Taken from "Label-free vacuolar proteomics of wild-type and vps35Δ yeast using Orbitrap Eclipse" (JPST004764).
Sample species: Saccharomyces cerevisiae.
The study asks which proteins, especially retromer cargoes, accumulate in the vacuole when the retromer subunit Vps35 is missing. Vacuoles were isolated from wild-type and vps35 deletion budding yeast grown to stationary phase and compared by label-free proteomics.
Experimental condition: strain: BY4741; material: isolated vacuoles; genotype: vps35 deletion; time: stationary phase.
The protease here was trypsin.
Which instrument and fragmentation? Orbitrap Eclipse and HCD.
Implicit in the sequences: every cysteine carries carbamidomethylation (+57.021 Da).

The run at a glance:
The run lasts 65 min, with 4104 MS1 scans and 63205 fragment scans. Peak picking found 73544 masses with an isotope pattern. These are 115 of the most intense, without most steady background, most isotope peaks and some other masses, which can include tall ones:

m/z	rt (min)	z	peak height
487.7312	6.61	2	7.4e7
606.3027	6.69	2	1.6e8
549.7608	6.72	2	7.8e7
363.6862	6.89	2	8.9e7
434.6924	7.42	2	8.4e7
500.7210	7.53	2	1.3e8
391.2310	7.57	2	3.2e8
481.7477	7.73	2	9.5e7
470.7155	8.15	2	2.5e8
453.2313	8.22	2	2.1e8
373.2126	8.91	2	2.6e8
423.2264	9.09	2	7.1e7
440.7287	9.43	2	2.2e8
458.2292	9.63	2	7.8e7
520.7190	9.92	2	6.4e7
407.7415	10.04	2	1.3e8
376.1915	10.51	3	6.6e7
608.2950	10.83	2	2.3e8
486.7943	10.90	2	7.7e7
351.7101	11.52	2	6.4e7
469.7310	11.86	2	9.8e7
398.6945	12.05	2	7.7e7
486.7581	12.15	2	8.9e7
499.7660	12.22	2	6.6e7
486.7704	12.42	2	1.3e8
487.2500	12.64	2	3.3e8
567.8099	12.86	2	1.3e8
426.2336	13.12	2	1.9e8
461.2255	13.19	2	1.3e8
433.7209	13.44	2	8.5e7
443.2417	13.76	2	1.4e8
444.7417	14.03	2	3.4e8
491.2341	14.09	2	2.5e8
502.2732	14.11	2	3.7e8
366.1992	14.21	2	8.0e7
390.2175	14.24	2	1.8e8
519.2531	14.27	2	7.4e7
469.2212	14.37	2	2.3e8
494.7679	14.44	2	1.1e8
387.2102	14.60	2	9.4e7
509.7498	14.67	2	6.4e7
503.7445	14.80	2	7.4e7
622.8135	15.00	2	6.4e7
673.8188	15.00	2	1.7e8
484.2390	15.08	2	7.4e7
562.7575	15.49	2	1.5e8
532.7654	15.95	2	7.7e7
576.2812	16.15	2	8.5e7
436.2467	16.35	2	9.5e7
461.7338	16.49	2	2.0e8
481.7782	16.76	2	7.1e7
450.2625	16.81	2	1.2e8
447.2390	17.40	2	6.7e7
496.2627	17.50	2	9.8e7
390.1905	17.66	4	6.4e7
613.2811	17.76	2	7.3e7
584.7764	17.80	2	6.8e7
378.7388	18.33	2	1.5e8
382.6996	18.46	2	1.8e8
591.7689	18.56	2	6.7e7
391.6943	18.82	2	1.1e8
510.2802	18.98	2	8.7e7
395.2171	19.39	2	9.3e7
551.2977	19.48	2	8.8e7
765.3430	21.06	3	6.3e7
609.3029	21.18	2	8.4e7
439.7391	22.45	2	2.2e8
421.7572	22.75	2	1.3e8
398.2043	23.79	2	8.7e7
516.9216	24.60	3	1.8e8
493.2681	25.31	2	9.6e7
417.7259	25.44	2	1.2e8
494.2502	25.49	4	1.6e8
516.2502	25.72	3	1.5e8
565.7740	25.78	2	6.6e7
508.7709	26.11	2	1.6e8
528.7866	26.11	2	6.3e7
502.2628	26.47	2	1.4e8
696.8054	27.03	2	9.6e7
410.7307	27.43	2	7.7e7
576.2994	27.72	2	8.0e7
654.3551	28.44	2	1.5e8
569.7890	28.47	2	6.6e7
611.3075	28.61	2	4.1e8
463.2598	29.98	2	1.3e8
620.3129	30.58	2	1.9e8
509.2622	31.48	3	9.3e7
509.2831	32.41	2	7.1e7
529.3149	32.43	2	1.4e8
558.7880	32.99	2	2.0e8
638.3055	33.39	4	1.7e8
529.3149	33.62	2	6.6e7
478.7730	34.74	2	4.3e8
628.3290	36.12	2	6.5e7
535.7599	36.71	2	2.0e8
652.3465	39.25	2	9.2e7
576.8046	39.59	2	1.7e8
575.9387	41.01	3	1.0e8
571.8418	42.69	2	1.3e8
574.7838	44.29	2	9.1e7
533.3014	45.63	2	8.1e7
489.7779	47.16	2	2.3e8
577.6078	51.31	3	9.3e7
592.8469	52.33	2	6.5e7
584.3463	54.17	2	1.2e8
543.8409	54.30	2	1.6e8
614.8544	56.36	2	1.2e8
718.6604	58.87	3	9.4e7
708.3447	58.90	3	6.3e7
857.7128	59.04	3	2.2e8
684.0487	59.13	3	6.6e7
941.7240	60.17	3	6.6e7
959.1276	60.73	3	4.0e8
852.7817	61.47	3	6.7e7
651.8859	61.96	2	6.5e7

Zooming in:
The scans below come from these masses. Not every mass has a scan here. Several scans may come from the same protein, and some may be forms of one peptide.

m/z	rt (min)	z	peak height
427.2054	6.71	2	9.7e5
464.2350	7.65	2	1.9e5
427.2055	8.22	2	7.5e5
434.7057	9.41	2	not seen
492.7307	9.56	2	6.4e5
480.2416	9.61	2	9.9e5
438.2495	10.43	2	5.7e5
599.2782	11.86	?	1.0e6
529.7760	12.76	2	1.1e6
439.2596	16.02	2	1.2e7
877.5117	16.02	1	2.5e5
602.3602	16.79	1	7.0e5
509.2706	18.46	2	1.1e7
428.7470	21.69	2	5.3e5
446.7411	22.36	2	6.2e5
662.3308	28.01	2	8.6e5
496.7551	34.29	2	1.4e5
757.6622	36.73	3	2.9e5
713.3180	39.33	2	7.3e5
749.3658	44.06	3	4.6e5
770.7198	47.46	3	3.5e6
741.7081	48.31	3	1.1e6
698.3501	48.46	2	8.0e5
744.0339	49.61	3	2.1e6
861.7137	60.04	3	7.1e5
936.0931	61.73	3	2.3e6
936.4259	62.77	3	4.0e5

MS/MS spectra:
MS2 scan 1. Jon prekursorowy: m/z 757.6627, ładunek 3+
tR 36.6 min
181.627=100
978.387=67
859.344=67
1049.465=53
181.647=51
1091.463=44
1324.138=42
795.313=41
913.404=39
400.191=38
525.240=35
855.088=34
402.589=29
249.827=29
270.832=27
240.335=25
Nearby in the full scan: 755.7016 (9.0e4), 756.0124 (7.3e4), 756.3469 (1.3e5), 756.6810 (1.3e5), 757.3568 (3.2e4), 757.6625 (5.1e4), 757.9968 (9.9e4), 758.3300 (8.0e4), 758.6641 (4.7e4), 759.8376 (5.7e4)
Interpreted peaks:
m/z 400.191: b4
m/z 525.240: y8^2
m/z 795.313: b14^2
m/z 859.344: b15^2
m/z 978.387: b9
m/z 1049.465: y8
m/z 1091.463: b10
Rank 1: RGADYNADDLMHDDQPFYK 90%
From: Low-affinity glucose transporter HXT1 (HXT1, P32465)

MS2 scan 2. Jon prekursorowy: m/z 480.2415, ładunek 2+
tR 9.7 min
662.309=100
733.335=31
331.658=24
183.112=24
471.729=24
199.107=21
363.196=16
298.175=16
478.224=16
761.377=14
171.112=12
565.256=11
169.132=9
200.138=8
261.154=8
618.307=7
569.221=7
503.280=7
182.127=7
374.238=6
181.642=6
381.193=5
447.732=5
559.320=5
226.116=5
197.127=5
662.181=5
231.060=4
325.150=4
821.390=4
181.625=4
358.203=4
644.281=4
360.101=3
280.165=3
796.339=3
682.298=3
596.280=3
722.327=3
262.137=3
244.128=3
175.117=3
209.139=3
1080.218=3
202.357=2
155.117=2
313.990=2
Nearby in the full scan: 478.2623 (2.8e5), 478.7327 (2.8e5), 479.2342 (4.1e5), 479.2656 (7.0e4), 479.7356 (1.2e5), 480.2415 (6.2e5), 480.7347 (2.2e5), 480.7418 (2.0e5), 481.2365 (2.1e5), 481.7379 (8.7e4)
Interpreted peaks:
m/z 169.132: int. PV-28
m/z 171.112: a2
m/z 175.117: y1
m/z 197.127: int. PV
m/z 199.107: b2
m/z 280.165: b3-18
m/z 298.175: b3
m/z 331.658: y6^2
m/z 363.196: y3
m/z 381.193: y7^2
m/z 471.729: precursor-17^2
m/z 478.224: y4
m/z 565.256: y5
m/z 662.309: y6
m/z 761.377: y7
Rank 1: TPVPSDSTR 99%
From: Small ribosomal subunit protein uS11A (RPS14A, P06367) (or a close relative)

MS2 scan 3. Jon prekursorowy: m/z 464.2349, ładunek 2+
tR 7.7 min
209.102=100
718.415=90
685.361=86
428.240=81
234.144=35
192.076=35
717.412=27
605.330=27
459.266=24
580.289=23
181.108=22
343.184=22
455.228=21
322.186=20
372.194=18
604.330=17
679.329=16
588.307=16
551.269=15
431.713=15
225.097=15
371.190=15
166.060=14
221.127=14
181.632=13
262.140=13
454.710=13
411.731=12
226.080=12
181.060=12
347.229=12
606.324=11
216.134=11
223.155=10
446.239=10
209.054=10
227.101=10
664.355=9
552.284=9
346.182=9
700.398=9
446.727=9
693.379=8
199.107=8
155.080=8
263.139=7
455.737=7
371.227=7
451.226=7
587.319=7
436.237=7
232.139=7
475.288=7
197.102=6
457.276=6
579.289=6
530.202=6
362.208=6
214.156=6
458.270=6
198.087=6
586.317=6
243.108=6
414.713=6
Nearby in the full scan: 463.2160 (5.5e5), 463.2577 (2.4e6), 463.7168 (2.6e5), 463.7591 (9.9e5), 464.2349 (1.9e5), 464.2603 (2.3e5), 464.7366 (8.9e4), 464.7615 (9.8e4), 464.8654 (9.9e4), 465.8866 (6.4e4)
Interpreted peaks:
m/z 225.097: b2-18
m/z 226.080: b2-17
m/z 232.139: y2
m/z 243.108: b2
m/z 343.184: y6^2
m/z 346.182: y3
m/z 455.228: precursor-18^2
m/z 459.266: y4
m/z 588.307: y5
m/z 685.361: y6
Rank 1: QNPELNGR 99%
From: General negative regulator of transcription subunit 4 (MOT2, P34909)
Probable second peptide in the scan: AHIEQLSK [z=2] - b2 209.102, y2 234.144, b3 322.186, y3 347.229, b4 451.226, y4 475.288, b5 579.289, y5 604.330, y6 717.412

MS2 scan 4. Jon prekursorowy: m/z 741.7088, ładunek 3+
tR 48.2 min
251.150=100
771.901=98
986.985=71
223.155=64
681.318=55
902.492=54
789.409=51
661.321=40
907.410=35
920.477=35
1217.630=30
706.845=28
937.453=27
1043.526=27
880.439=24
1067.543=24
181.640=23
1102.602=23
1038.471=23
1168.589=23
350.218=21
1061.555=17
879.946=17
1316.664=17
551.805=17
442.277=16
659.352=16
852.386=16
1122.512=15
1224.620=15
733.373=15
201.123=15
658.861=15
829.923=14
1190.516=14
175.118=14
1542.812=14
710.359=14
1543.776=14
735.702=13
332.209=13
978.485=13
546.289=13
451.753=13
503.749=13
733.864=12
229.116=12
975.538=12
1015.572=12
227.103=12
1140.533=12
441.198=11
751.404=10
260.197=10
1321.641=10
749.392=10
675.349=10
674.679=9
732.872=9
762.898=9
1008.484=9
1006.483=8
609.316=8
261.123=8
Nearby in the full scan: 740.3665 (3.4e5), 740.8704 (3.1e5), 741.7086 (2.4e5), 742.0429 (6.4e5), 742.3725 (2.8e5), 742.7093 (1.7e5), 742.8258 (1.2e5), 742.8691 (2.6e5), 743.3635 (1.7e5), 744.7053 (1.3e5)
Interpreted peaks:
m/z 175.118: y1
m/z 201.123: int. SI
m/z 223.155: a2
m/z 227.103: int. PE
m/z 229.116: int. EV
m/z 251.150: b2
m/z 332.209: b3-18
m/z 350.218: b3
m/z 441.198: int. DPEV
m/z 451.753: y7^2
m/z 503.749: b9^2
m/z 546.289: y4
m/z 551.805: y9^2
m/z 609.316: y10^2
m/z 658.861: y11^2
m/z 661.321: y5
m/z 681.318: b6
m/z 735.702: precursor-18^3
m/z 762.898: y13-18^2
m/z 771.901: y13^2
m/z 789.409: y6
m/z 879.946: y15^2
m/z 902.492: y7
m/z 907.410: b8
m/z 937.453: y16^2
m/z 978.485: y17-17^2
m/z 986.985: y17^2
m/z 1006.483: b9
m/z 1015.572: y8
m/z 1043.526: y18^2
m/z 1102.602: y9
m/z 1190.516: b11-18
m/z 1217.630: y10
m/z 1321.641: b12
m/z 1542.812: y13
Rank 1: HLVDTDPEVDSIIKDEIER 99%
From: Serine hydroxymethyltransferase, cytosolic (SHM2, P37291)

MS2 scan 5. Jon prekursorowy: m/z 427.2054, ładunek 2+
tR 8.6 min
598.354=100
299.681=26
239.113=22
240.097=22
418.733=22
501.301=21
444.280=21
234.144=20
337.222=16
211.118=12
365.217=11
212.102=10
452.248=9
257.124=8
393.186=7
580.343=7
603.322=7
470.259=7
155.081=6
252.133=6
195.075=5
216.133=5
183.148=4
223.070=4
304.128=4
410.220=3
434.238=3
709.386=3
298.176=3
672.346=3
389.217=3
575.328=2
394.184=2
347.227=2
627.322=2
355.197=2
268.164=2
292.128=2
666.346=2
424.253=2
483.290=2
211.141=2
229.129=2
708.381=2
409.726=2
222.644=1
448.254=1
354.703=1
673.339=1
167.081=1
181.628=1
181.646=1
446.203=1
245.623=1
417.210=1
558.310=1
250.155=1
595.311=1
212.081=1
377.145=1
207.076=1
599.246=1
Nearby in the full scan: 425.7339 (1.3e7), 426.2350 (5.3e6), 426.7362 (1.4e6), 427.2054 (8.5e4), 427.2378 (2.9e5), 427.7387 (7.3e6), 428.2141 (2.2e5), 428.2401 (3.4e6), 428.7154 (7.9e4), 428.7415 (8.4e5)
Interpreted peaks:
m/z 365.217: y3
m/z 434.238: y4-18
m/z 452.248: y4
Rank 1: SENASFAK 90%
From: Vacuolar amino acid transporter 5 (AVT5, P38176)
Probable second peptide in the scan: QQPGPLSK [z=2] - y2 234.144, b2 257.124, y3 347.227, y4 444.280, y5 501.301, y6 598.354

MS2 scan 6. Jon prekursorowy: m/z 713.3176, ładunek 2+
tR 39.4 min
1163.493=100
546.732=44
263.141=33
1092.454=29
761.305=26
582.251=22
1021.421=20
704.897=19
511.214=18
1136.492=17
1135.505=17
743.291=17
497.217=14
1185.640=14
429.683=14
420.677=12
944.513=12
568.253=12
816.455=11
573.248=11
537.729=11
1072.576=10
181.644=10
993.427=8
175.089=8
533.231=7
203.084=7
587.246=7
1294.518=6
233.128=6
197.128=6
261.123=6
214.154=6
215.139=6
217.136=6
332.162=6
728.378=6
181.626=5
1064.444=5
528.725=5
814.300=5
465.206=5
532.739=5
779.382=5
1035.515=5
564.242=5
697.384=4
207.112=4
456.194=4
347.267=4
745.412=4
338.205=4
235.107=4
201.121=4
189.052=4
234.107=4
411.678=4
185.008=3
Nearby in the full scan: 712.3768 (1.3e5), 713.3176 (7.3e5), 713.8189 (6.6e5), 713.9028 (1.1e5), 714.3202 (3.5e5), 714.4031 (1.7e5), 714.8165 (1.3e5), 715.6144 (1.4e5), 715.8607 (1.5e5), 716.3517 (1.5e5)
Interpreted peaks:
m/z 175.089: int. AM-28
m/z 203.084: int. AM
m/z 207.112: int. YA-28
m/z 233.128: int. PY-28
m/z 235.107: int. YA
m/z 261.123: int. PY
m/z 263.141: y2
m/z 332.162: int. PYA
m/z 420.677: b8-18^2
m/z 429.683: b8^2
m/z 511.214: b9^2
m/z 537.729: b10-18^2
m/z 546.732: b10^2
m/z 573.248: b11-18^2
m/z 582.251: b11^2
m/z 587.246: b5
m/z 743.291: b7-18
m/z 761.305: b7
m/z 993.427: a9
m/z 1021.421: b9
m/z 1092.454: b10
m/z 1135.505: a11
m/z 1163.493: b11
Rank 1: ADRDESSPYAAML 99%
From: Small ribosomal subunit protein uS11A (RPS14A, P06367) (or a close relative)

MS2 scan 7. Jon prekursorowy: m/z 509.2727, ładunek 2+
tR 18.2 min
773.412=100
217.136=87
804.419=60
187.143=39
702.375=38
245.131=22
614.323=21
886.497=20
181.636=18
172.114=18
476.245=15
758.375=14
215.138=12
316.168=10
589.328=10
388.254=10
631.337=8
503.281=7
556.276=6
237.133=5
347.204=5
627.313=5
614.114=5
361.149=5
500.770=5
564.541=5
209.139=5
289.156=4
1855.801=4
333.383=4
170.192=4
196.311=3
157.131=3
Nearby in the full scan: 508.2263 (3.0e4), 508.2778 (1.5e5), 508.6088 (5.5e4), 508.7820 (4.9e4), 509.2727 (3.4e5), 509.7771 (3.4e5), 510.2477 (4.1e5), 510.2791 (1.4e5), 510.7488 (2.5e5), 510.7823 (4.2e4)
Interpreted peaks:
m/z 217.136: a2
m/z 245.131: b2
m/z 316.168: b3
m/z 388.254: y4
m/z 503.281: y5
m/z 631.337: y6
m/z 702.375: y7
m/z 773.412: y8
m/z 886.497: y9
Rank 1: MLAAQDVAAK 99%
From: Small ribosomal subunit protein uS11A (RPS14A, P06367) (or a close relative)

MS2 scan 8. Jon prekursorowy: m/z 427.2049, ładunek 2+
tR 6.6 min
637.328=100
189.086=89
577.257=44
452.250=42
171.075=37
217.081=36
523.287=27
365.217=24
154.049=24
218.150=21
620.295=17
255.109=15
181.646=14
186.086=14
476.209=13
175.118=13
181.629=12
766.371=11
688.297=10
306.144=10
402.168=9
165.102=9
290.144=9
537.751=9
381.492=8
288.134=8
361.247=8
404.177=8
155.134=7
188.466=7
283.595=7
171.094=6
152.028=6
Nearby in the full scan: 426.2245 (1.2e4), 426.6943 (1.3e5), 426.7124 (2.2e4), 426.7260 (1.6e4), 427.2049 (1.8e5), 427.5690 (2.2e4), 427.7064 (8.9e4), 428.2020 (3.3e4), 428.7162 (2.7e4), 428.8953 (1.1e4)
Interpreted peaks:
m/z 186.086: int. NA
m/z 189.086: a2
m/z 217.081: b2
m/z 218.150: y2
m/z 288.134: int. ASF-18
m/z 306.144: int. ASF
m/z 365.217: y3
m/z 452.250: y4
m/z 523.287: y5
m/z 637.328: y6
m/z 766.371: y7
Rank 1: SENASFAK 99%
From: Vacuolar amino acid transporter 5 (AVT5, P38176)

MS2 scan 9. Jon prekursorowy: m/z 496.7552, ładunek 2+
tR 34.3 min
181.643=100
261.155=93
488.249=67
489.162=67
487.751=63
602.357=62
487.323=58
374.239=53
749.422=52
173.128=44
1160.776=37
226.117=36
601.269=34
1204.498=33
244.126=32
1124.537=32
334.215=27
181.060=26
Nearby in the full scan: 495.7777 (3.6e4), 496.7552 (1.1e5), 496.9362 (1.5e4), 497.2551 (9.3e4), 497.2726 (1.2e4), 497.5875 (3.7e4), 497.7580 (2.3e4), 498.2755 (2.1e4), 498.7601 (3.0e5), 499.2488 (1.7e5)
Interpreted peaks:
m/z 244.126: y2-17
m/z 261.155: y2
m/z 374.239: y3
m/z 487.323: y4
m/z 487.751: precursor-18^2
m/z 488.249: precursor-18^2 iso1
m/z 489.162: b4-17
m/z 602.357: y5
m/z 749.422: y6
Rank 1: QDFDLLNK 99%
From: Inositol hexakisphosphate and diphosphoinositol-pentakisphosphate kinase (VIP1, Q06685)

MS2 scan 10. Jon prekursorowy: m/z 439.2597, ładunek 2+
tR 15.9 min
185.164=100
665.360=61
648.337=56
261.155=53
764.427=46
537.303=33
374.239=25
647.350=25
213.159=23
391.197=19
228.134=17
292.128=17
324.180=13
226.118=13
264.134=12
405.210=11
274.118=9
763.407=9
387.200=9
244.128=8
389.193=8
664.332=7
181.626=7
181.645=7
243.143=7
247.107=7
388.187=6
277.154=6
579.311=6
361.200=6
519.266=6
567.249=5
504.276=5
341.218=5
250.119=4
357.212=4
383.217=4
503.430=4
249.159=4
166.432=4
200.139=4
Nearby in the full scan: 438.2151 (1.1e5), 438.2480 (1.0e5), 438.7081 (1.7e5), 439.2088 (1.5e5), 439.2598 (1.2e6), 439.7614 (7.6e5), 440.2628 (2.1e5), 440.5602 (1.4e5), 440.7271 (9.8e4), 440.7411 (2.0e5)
Interpreted peaks:
m/z 185.164: a2
m/z 200.139: int. VQ-28
m/z 213.159: b2
m/z 228.134: int. VQ
m/z 243.143: y2-18
m/z 244.128: y2-17
m/z 249.159: int. YI-28
m/z 261.155: y2
m/z 264.134: int. QY-28
m/z 277.154: int. YI
m/z 292.128: int. QY
m/z 341.218: b3
m/z 357.212: y3-17
m/z 374.239: y3
m/z 391.197: int. VQY
m/z 405.210: int. QYI
m/z 504.276: b4
m/z 537.303: y4
m/z 648.337: y5-17
m/z 665.360: y5
m/z 764.427: y6
Rank 1: IVQYINK 99%
From: Serine hydroxymethyltransferase, cytosolic (SHM2, P37291)

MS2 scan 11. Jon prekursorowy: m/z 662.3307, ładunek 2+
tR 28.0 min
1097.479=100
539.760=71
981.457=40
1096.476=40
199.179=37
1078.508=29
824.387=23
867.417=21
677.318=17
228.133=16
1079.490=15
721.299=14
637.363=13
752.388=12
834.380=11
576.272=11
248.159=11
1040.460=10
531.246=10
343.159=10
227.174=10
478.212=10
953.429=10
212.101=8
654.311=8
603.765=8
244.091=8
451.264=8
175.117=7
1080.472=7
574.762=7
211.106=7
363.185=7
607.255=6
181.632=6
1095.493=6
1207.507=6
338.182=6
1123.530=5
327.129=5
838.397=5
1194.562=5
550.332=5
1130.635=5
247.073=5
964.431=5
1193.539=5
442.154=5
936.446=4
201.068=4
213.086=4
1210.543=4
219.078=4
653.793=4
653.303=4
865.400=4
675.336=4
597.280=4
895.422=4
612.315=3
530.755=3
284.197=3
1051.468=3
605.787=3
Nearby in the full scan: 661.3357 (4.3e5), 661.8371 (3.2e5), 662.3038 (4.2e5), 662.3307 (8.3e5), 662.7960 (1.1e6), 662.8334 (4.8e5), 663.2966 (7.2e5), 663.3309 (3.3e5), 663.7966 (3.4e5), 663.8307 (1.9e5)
Interpreted peaks:
m/z 175.117: y1
m/z 199.179: a2
m/z 227.174: b2
m/z 284.197: b3
m/z 576.272: y5
m/z 605.787: y11^2
m/z 677.318: y6
m/z 824.387: y7
m/z 953.429: y8
m/z 1040.460: y9
m/z 1097.479: y10
m/z 1193.539: y11-17
Rank 1: LIGSEFTGTNER 99%
From: Vacuolar amino acid transporter 5 (AVT5, P38176)
Probable second peptide in the scan: MDPNDDSVIYR [z=2] - b2 247.073, y2 338.182, y3 451.264, y4 550.332, y5 637.363, y6 752.388, y7 867.417, y8 981.457, y9 1078.508

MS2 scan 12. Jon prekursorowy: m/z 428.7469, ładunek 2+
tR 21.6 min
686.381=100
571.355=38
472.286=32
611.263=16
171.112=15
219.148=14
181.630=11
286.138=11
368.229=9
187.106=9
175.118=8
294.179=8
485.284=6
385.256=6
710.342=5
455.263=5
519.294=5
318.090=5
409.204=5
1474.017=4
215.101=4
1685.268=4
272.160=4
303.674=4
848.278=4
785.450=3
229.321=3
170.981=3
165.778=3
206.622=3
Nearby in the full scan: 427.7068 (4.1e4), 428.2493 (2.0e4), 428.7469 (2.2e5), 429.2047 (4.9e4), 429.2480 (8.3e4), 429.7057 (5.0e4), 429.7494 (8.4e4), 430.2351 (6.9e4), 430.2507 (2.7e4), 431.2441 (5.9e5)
Interpreted peaks:
m/z 171.112: b2
m/z 175.118: y1
m/z 187.106: int. VS
m/z 215.101: int. VD
m/z 286.138: b3
m/z 368.229: y3-17
m/z 385.256: y3
m/z 455.263: y4-17
m/z 472.286: y4
m/z 571.355: y5
m/z 686.381: y6
m/z 785.450: y7
Rank 1: AVDVSPLR 99%
From: Small ribosomal subunit protein uS7 (RPS5, P26783)

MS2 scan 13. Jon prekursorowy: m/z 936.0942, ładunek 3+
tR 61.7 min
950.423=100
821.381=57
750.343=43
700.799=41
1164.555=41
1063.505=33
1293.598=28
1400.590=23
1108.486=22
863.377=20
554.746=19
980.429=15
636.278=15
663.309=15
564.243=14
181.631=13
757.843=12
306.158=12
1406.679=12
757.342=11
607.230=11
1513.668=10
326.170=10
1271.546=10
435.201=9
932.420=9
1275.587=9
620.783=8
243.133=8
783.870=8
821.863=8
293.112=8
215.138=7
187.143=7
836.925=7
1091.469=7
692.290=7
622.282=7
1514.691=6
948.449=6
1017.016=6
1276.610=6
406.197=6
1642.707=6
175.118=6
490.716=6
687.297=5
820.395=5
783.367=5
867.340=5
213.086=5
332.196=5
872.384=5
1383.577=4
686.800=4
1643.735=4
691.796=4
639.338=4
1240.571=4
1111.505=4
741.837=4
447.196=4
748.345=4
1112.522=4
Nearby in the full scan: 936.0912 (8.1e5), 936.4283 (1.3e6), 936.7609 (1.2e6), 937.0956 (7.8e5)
Interpreted peaks:
m/z 175.118: y1
m/z 187.143: int. TI-28
m/z 213.086: int. PD
m/z 215.138: int. TI
m/z 243.133: int. EL
m/z 293.112: int. YE
m/z 306.158: y2
m/z 406.197: int. YEL
m/z 435.201: y3
m/z 447.196: int. PPDH
m/z 490.716: b8^2
m/z 554.746: b9^2
m/z 564.243: y4
m/z 607.230: b5
m/z 636.278: b10^2
m/z 663.309: y5
m/z 691.796: b11-18^2
m/z 692.290: b11-17^2
m/z 700.799: b11^2
m/z 750.343: y6
m/z 757.342: b12^2
m/z 757.843: b12^2 iso1
m/z 821.381: y7
m/z 821.863: b13^2
m/z 863.377: b14-18^2
m/z 867.340: b7
m/z 872.384: b14^2
m/z 950.423: y8
m/z 980.429: b8
m/z 1063.505: y9
m/z 1108.486: b9
m/z 1164.555: y10
m/z 1271.546: b10
m/z 1275.587: y11-18
m/z 1293.598: y11
m/z 1400.590: b11
m/z 1406.679: y12
m/z 1513.668: b12
m/z 1642.707: b13
Rank 1: CPPDHPYIQYELETIEASVEEMR 99%
From: Low-affinity glucose transporter HXT1 (HXT1, P32465)

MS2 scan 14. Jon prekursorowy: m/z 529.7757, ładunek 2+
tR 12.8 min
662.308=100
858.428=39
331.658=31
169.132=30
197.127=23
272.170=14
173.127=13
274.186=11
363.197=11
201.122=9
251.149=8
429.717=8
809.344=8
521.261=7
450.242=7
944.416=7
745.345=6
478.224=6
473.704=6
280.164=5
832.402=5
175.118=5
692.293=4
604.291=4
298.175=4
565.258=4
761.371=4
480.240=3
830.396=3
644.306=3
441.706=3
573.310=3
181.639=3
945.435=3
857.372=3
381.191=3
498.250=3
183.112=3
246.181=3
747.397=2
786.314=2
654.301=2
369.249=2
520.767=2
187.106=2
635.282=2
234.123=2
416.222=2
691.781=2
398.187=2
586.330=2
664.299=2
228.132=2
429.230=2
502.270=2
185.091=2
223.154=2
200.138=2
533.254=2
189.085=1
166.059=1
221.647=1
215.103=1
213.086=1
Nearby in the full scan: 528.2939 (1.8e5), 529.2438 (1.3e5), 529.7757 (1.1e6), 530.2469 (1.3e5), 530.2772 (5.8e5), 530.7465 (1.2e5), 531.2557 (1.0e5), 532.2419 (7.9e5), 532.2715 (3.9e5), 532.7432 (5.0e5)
Relative to scan 2, this peptide measures about 99.07 Da heavier. Recurring here: that scan's y1, y3, y4, y5, y6, y6^2, y7 and y7^2. Moved by the same mass: that scan's b2 to 298.175 (b3 here).
Interpreted peaks:
m/z 169.132: int. PV-28
m/z 173.127: a2
m/z 175.118: y1
m/z 183.112: b2-18
m/z 185.091: int. PS
m/z 189.085: int. ST
m/z 197.127: int. PV
m/z 201.122: b2
m/z 280.164: b3-18
m/z 298.175: b3
m/z 331.658: y6^2
m/z 363.197: y3
m/z 381.191: y7^2
m/z 429.717: y8^2
m/z 478.224: y4
m/z 480.240: y9^2
m/z 520.767: precursor-18^2
m/z 521.261: precursor-17^2
m/z 565.258: y5
m/z 662.308: y6
m/z 761.371: y7
m/z 858.428: y8
Rank 1: VTPVPSDSTR 99%
From: Small ribosomal subunit protein uS11A (RPS14A, P06367) (or a close relative)

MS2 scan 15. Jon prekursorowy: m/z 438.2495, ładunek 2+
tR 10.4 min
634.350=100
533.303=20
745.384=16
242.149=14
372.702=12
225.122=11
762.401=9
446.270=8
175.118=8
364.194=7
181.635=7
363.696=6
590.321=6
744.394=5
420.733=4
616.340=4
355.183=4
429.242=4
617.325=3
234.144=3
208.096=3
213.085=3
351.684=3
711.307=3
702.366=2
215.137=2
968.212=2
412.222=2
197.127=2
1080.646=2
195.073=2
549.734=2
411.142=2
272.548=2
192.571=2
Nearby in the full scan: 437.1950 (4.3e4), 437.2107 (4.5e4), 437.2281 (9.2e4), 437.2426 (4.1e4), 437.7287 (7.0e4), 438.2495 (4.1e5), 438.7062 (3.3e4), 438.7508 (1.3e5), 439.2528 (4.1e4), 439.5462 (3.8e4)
Interpreted peaks:
m/z 175.118: y1
m/z 197.127: int. TI-18
m/z 215.137: int. TI
m/z 225.122: b2-17
m/z 242.149: b2
m/z 372.702: y7-18^2
m/z 412.222: b4-18
m/z 429.242: precursor-18^2
m/z 446.270: y4
m/z 533.303: y5
m/z 616.340: y6-18
m/z 617.325: y6-17
m/z 634.350: y6
m/z 744.394: y7-18
m/z 745.384: y7-17
m/z 762.401: y7
Rank 1: LQTSGTIR 99%
From: Peroxisomal membrane protein PEX13 (PEX13, P80667)

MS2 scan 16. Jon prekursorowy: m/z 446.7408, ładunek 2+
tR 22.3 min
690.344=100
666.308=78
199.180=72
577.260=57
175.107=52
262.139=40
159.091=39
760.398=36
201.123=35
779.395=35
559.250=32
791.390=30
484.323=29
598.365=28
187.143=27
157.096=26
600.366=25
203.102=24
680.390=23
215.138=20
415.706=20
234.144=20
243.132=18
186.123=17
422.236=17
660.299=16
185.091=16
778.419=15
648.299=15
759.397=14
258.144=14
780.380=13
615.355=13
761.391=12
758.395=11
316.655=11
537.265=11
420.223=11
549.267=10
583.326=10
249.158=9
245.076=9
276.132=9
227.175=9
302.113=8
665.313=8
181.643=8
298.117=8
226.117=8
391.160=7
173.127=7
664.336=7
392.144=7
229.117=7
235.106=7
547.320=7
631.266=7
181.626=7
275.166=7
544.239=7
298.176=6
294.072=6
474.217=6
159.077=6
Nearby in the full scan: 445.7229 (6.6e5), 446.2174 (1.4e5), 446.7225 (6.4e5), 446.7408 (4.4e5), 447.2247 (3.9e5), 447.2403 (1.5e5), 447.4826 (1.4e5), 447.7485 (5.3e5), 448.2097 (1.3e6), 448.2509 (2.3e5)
Interpreted peaks:
m/z 199.180: a2
m/z 227.175: b2
m/z 258.144: y2-17
m/z 275.166: y2
m/z 391.160: int. DFQ
m/z 392.144: int. EDF
m/z 422.236: y3
m/z 537.265: y4
m/z 648.299: y5-18
m/z 666.308: y5
m/z 761.391: y6-18
m/z 779.395: y6
Rank 1: LIEDFQK 98%
From: Peroxisomal membrane protein PEX13 (PEX13, P80667)

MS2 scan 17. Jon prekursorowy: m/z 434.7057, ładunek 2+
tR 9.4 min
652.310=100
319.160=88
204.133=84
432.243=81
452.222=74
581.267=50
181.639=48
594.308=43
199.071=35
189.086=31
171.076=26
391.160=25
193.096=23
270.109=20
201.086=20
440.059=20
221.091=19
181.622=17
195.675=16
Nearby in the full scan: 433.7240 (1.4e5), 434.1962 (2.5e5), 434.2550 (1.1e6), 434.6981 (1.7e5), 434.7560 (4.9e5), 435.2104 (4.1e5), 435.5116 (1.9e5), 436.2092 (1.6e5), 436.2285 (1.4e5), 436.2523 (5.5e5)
Interpreted peaks:
m/z 189.086: a2
m/z 199.071: b2-18
m/z 204.133: y2
m/z 319.160: y3
m/z 432.243: y4
Rank 1: ESGYIDGK 90%
From: Succinate-semialdehyde dehydrogenase [NADP(+)] (UGA2, P38067)

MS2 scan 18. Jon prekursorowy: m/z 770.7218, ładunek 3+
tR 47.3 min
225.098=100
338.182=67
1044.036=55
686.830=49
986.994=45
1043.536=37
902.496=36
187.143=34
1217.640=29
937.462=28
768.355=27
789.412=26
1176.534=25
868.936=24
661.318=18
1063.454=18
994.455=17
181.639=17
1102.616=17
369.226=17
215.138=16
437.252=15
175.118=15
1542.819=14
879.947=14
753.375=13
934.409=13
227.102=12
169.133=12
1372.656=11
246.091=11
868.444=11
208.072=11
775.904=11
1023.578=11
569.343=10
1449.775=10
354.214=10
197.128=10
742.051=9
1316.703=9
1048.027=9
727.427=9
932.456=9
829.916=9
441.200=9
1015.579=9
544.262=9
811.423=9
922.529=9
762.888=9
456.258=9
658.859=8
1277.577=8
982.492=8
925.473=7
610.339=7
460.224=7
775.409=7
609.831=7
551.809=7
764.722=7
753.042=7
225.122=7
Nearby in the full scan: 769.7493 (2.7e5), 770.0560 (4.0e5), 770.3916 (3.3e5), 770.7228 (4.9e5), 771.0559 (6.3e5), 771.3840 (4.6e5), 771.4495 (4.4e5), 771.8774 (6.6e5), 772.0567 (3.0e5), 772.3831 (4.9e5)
Against scan 4, this peptide measures about 87.04 Da heavier. The peaks in common include that scan's y9^2, y10, y11^2, y13, y15^2, y16^2, y17^2 and y18^2. Shifted by that mass: that scan's b2 to 338.182 (b3 here), b3 to 437.252 (b4 here), b6 to 768.355 (b7 here), b8 to 994.455 (b9 here).
Interpreted peaks:
m/z 175.118: y1
m/z 225.098: b2
m/z 227.102: int. PE
m/z 338.182: b3
m/z 437.252: b4
m/z 441.200: int. DPEV
m/z 551.809: y9^2
m/z 658.859: y11^2
m/z 661.318: y5
m/z 764.722: precursor-18^3
m/z 768.355: b7
m/z 789.412: y6
m/z 879.947: y15^2
m/z 902.496: y7
m/z 937.462: y16^2
m/z 986.994: y17^2
m/z 994.455: b9
m/z 1015.579: y8
m/z 1043.536: y18^2
m/z 1044.036: y18^2 iso1
m/z 1102.616: y9
m/z 1217.640: y10
m/z 1277.577: b12-18
m/z 1316.703: y11
m/z 1542.819: y13
Rank 1: SHLVDTDPEVDSIIKDEIER 99%
From: Serine hydroxymethyltransferase, cytosolic (SHM2, P37291)

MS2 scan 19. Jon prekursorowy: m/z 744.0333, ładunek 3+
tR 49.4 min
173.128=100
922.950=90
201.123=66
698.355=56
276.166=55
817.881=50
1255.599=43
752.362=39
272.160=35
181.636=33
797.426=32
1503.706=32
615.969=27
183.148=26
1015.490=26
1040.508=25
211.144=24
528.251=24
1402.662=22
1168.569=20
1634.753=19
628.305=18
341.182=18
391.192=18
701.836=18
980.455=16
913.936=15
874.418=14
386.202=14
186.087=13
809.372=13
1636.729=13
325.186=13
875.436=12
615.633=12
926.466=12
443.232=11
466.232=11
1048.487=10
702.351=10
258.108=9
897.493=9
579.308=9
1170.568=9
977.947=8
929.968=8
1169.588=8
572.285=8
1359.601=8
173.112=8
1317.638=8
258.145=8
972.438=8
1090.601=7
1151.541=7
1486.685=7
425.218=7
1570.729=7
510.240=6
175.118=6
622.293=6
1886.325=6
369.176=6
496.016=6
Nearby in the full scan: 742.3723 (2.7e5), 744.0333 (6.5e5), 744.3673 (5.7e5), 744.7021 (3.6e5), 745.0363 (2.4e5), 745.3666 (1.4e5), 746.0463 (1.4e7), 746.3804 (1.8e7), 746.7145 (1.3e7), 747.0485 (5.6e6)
Interpreted peaks:
m/z 173.128: a2
m/z 175.118: y1
m/z 183.148: int. PI-28
m/z 186.087: int. AN
m/z 201.123: b2
m/z 211.144: int. PI
m/z 272.160: b3
m/z 276.166: y2
m/z 325.186: int. NPI
m/z 369.176: b4-17
m/z 386.202: b4
m/z 391.192: y3
m/z 443.232: int. PIMT
m/z 466.232: b5-17
m/z 510.240: y4-18
m/z 528.251: y4
m/z 579.308: b6-17
m/z 628.305: y11^2
m/z 698.355: y6
m/z 701.836: y12^2
m/z 752.362: y13^2
m/z 797.426: y7
m/z 809.372: y14-17^2
m/z 817.881: y14^2
m/z 874.418: y15^2
m/z 913.936: y16-18^2
m/z 922.950: y16^2
m/z 926.466: y8
m/z 1015.490: y18^2
m/z 1040.508: y9
m/z 1151.541: y10-17
m/z 1168.569: y10
m/z 1255.599: y11
m/z 1402.662: y12
m/z 1486.685: y13-17
m/z 1503.706: y13
m/z 1634.753: y14
Rank 1: SLANPIMTFSQNEVGLHDTR 99%
From: Membrane protein PTM1 (PTM1, P32857)

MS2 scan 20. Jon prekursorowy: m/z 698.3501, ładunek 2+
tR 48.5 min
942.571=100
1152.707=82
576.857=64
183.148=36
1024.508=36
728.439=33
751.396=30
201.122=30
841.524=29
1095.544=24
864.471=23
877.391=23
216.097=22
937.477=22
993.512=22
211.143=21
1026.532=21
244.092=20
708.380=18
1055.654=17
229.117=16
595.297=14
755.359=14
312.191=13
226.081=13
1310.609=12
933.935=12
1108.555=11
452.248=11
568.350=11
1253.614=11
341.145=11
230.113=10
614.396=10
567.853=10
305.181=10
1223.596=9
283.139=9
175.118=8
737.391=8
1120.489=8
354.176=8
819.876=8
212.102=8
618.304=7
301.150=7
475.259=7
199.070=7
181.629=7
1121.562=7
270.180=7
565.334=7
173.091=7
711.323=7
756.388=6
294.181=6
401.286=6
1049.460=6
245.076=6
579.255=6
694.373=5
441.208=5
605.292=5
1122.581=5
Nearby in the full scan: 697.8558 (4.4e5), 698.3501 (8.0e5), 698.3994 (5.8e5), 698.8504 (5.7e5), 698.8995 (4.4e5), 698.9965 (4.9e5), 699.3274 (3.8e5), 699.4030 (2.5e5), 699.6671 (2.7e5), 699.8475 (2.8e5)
Interpreted peaks:
m/z 283.139: b4-18
m/z 301.150: b4
m/z 305.181: y3
m/z 354.176: b5-18
m/z 441.208: b6-18
m/z 452.248: y4
m/z 565.334: y5
m/z 618.304: y12-18^2
m/z 694.373: y6
m/z 751.396: y7
m/z 937.477: y8
m/z 1024.508: y9
m/z 1095.544: y10
m/z 1253.614: y12
Rank 1: AAGTASWGELFTGK 99%
From: Low-affinity glucose transporter HXT1 (HXT1, P32465)

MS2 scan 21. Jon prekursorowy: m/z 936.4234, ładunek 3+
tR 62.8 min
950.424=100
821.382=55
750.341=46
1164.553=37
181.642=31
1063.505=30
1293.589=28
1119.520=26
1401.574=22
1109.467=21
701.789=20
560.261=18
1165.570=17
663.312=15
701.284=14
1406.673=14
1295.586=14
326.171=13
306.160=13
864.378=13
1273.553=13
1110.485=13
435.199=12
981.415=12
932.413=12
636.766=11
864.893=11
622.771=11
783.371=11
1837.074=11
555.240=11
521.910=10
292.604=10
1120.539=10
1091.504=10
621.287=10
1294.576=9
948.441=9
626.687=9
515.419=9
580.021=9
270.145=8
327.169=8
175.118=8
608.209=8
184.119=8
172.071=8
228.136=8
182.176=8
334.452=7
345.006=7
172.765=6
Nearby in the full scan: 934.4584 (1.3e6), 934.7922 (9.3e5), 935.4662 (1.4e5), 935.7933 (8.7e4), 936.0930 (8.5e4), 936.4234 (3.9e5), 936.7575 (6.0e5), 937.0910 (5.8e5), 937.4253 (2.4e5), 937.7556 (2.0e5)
Interpreted peaks: no assignments
Rank 1: no peptide assigned

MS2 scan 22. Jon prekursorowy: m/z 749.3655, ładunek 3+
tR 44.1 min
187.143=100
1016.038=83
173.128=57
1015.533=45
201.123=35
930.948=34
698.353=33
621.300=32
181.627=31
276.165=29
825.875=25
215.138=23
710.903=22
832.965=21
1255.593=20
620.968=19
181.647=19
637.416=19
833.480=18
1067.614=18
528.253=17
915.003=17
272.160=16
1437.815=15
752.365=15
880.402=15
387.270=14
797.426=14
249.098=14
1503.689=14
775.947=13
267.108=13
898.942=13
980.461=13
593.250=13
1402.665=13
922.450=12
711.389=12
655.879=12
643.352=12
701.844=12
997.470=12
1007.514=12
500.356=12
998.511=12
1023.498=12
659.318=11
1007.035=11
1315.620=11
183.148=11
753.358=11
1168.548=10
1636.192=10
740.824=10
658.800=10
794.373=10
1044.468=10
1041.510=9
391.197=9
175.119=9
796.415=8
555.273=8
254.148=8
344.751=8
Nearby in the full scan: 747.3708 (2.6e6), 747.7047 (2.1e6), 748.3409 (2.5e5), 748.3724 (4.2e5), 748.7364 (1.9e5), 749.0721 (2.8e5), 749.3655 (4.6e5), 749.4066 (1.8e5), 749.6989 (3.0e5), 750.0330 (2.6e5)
Against scan 19, the neutral mass is about 16.00 Da heavier. The peaks in common include scan 19's y6, y7, y10, y11, y12, y12^2, y13 and y13^2. Moved by the same mass, divided by the ion's charge: scan 19's y14^2 to 825.875, y16^2 to 930.948, y18^2 to 1023.498.
Interpreted peaks:
m/z 173.128: a2
m/z 175.119: y1
m/z 201.123: b2
m/z 254.148: b3-18
m/z 272.160: b3
m/z 276.165: y2
m/z 391.197: y3
m/z 528.253: y4
m/z 698.353: y6
m/z 701.844: y12^2
m/z 752.365: y13^2
m/z 797.426: y7
m/z 825.875: y14^2
m/z 922.450: y16-17^2
m/z 930.948: y16^2
m/z 1023.498: y18^2
m/z 1168.548: y10
m/z 1255.593: y11
m/z 1402.665: y12
m/z 1503.689: y13
Rank 1: SLANPIM(+15.99)TFSQNEVGLHDTR 99%
From: Membrane protein PTM1 (PTM1, P32857)

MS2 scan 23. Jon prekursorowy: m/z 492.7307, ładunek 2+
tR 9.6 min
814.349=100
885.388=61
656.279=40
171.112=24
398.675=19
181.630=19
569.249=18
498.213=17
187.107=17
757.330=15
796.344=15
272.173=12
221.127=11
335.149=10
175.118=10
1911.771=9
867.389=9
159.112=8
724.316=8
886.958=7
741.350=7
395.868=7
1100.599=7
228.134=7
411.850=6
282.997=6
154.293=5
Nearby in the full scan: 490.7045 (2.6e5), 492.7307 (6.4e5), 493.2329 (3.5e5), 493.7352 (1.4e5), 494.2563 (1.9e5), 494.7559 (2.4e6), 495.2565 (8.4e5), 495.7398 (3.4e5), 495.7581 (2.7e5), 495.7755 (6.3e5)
Interpreted peaks:
m/z 171.112: b2
m/z 175.118: y1
m/z 228.134: b3
m/z 335.149: y2
m/z 398.675: y7-18^2
m/z 498.213: y3
m/z 569.249: y4
m/z 656.279: y5
m/z 757.330: y6
m/z 796.344: y7-18
m/z 814.349: y7
m/z 885.388: y8
Rank 1: VAGTSAYCR 99%
From: Serine hydroxymethyltransferase, cytosolic (SHM2, P37291)

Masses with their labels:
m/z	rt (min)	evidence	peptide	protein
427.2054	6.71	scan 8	SENASFAK	AVT5
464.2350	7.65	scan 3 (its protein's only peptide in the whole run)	QNPELNGR	MOT2 (rests on one peptide)
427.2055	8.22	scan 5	SENASFAK	AVT5
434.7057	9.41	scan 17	ESGYIDGK	UGA2
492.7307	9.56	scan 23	VAGTSAYCR	SHM2
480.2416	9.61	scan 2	TPVPSDSTR	RPS14A (or a close relative)
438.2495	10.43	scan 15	LQTSGTIR	PEX13
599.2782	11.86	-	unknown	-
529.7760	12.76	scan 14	VTPVPSDSTR	RPS14A (or a close relative)
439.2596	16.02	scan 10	IVQYINK	SHM2
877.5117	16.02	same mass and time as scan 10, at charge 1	IVQYINK	SHM2
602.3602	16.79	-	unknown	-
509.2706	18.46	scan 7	MLAAQDVAAK	RPS14A (or a close relative)
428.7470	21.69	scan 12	AVDVSPLR	RPS5
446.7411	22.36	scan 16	LIEDFQK	PEX13
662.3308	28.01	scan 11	LIGSEFTGTNER	AVT5
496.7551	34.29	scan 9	QDFDLLNK	VIP1
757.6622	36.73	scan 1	RGADYNADDLMHDDQPFYK	HXT1
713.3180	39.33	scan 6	ADRDESSPYAAML	RPS14A (or a close relative)
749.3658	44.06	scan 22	SLANPIM(+15.99)TFSQNEVGLHDTR	PTM1
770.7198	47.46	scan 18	SHLVDTDPEVDSIIKDEIER	SHM2
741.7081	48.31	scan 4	HLVDTDPEVDSIIKDEIER	SHM2
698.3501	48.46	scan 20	AAGTASWGELFTGK	HXT1
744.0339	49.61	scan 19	SLANPIMTFSQNEVGLHDTR	PTM1
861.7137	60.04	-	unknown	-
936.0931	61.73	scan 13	CPPDHPYIQYELETIEASVEEMR	HXT1
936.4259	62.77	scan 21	unknown	-

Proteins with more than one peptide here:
- Scans 1, 13 and 20: 3 peptides of Low-affinity glucose transporter HXT1 (HXT1, P32465). These scans cover residues 282-318 and 546-564 of its 570 residues.
- Scans 2, 6, 7 and 14: 4 peptides of Small ribosomal subunit protein uS11A (RPS14A, P06367). These scans cover residues 50-70 and 118-127 of its 137 residues. Each could also come from a close relative.
- Scans 4, 10, 18 and 23: 4 peptides of Serine hydroxymethyltransferase, cytosolic (SHM2, P37291). These scans cover residues 15-34, 190-198 and 412-418 of its 469 residues.
- Scans 5, 8 and 11: 2 peptides of Vacuolar amino acid transporter 5 (AVT5, P38176). These scans cover residues 64-71 and 410-421 of its 459 residues.
- Scans 15 and 16: 2 peptides of Peroxisomal membrane protein PEX13 (PEX13, P80667). These scans cover residues 236-242 and 286-293 of its 386 residues.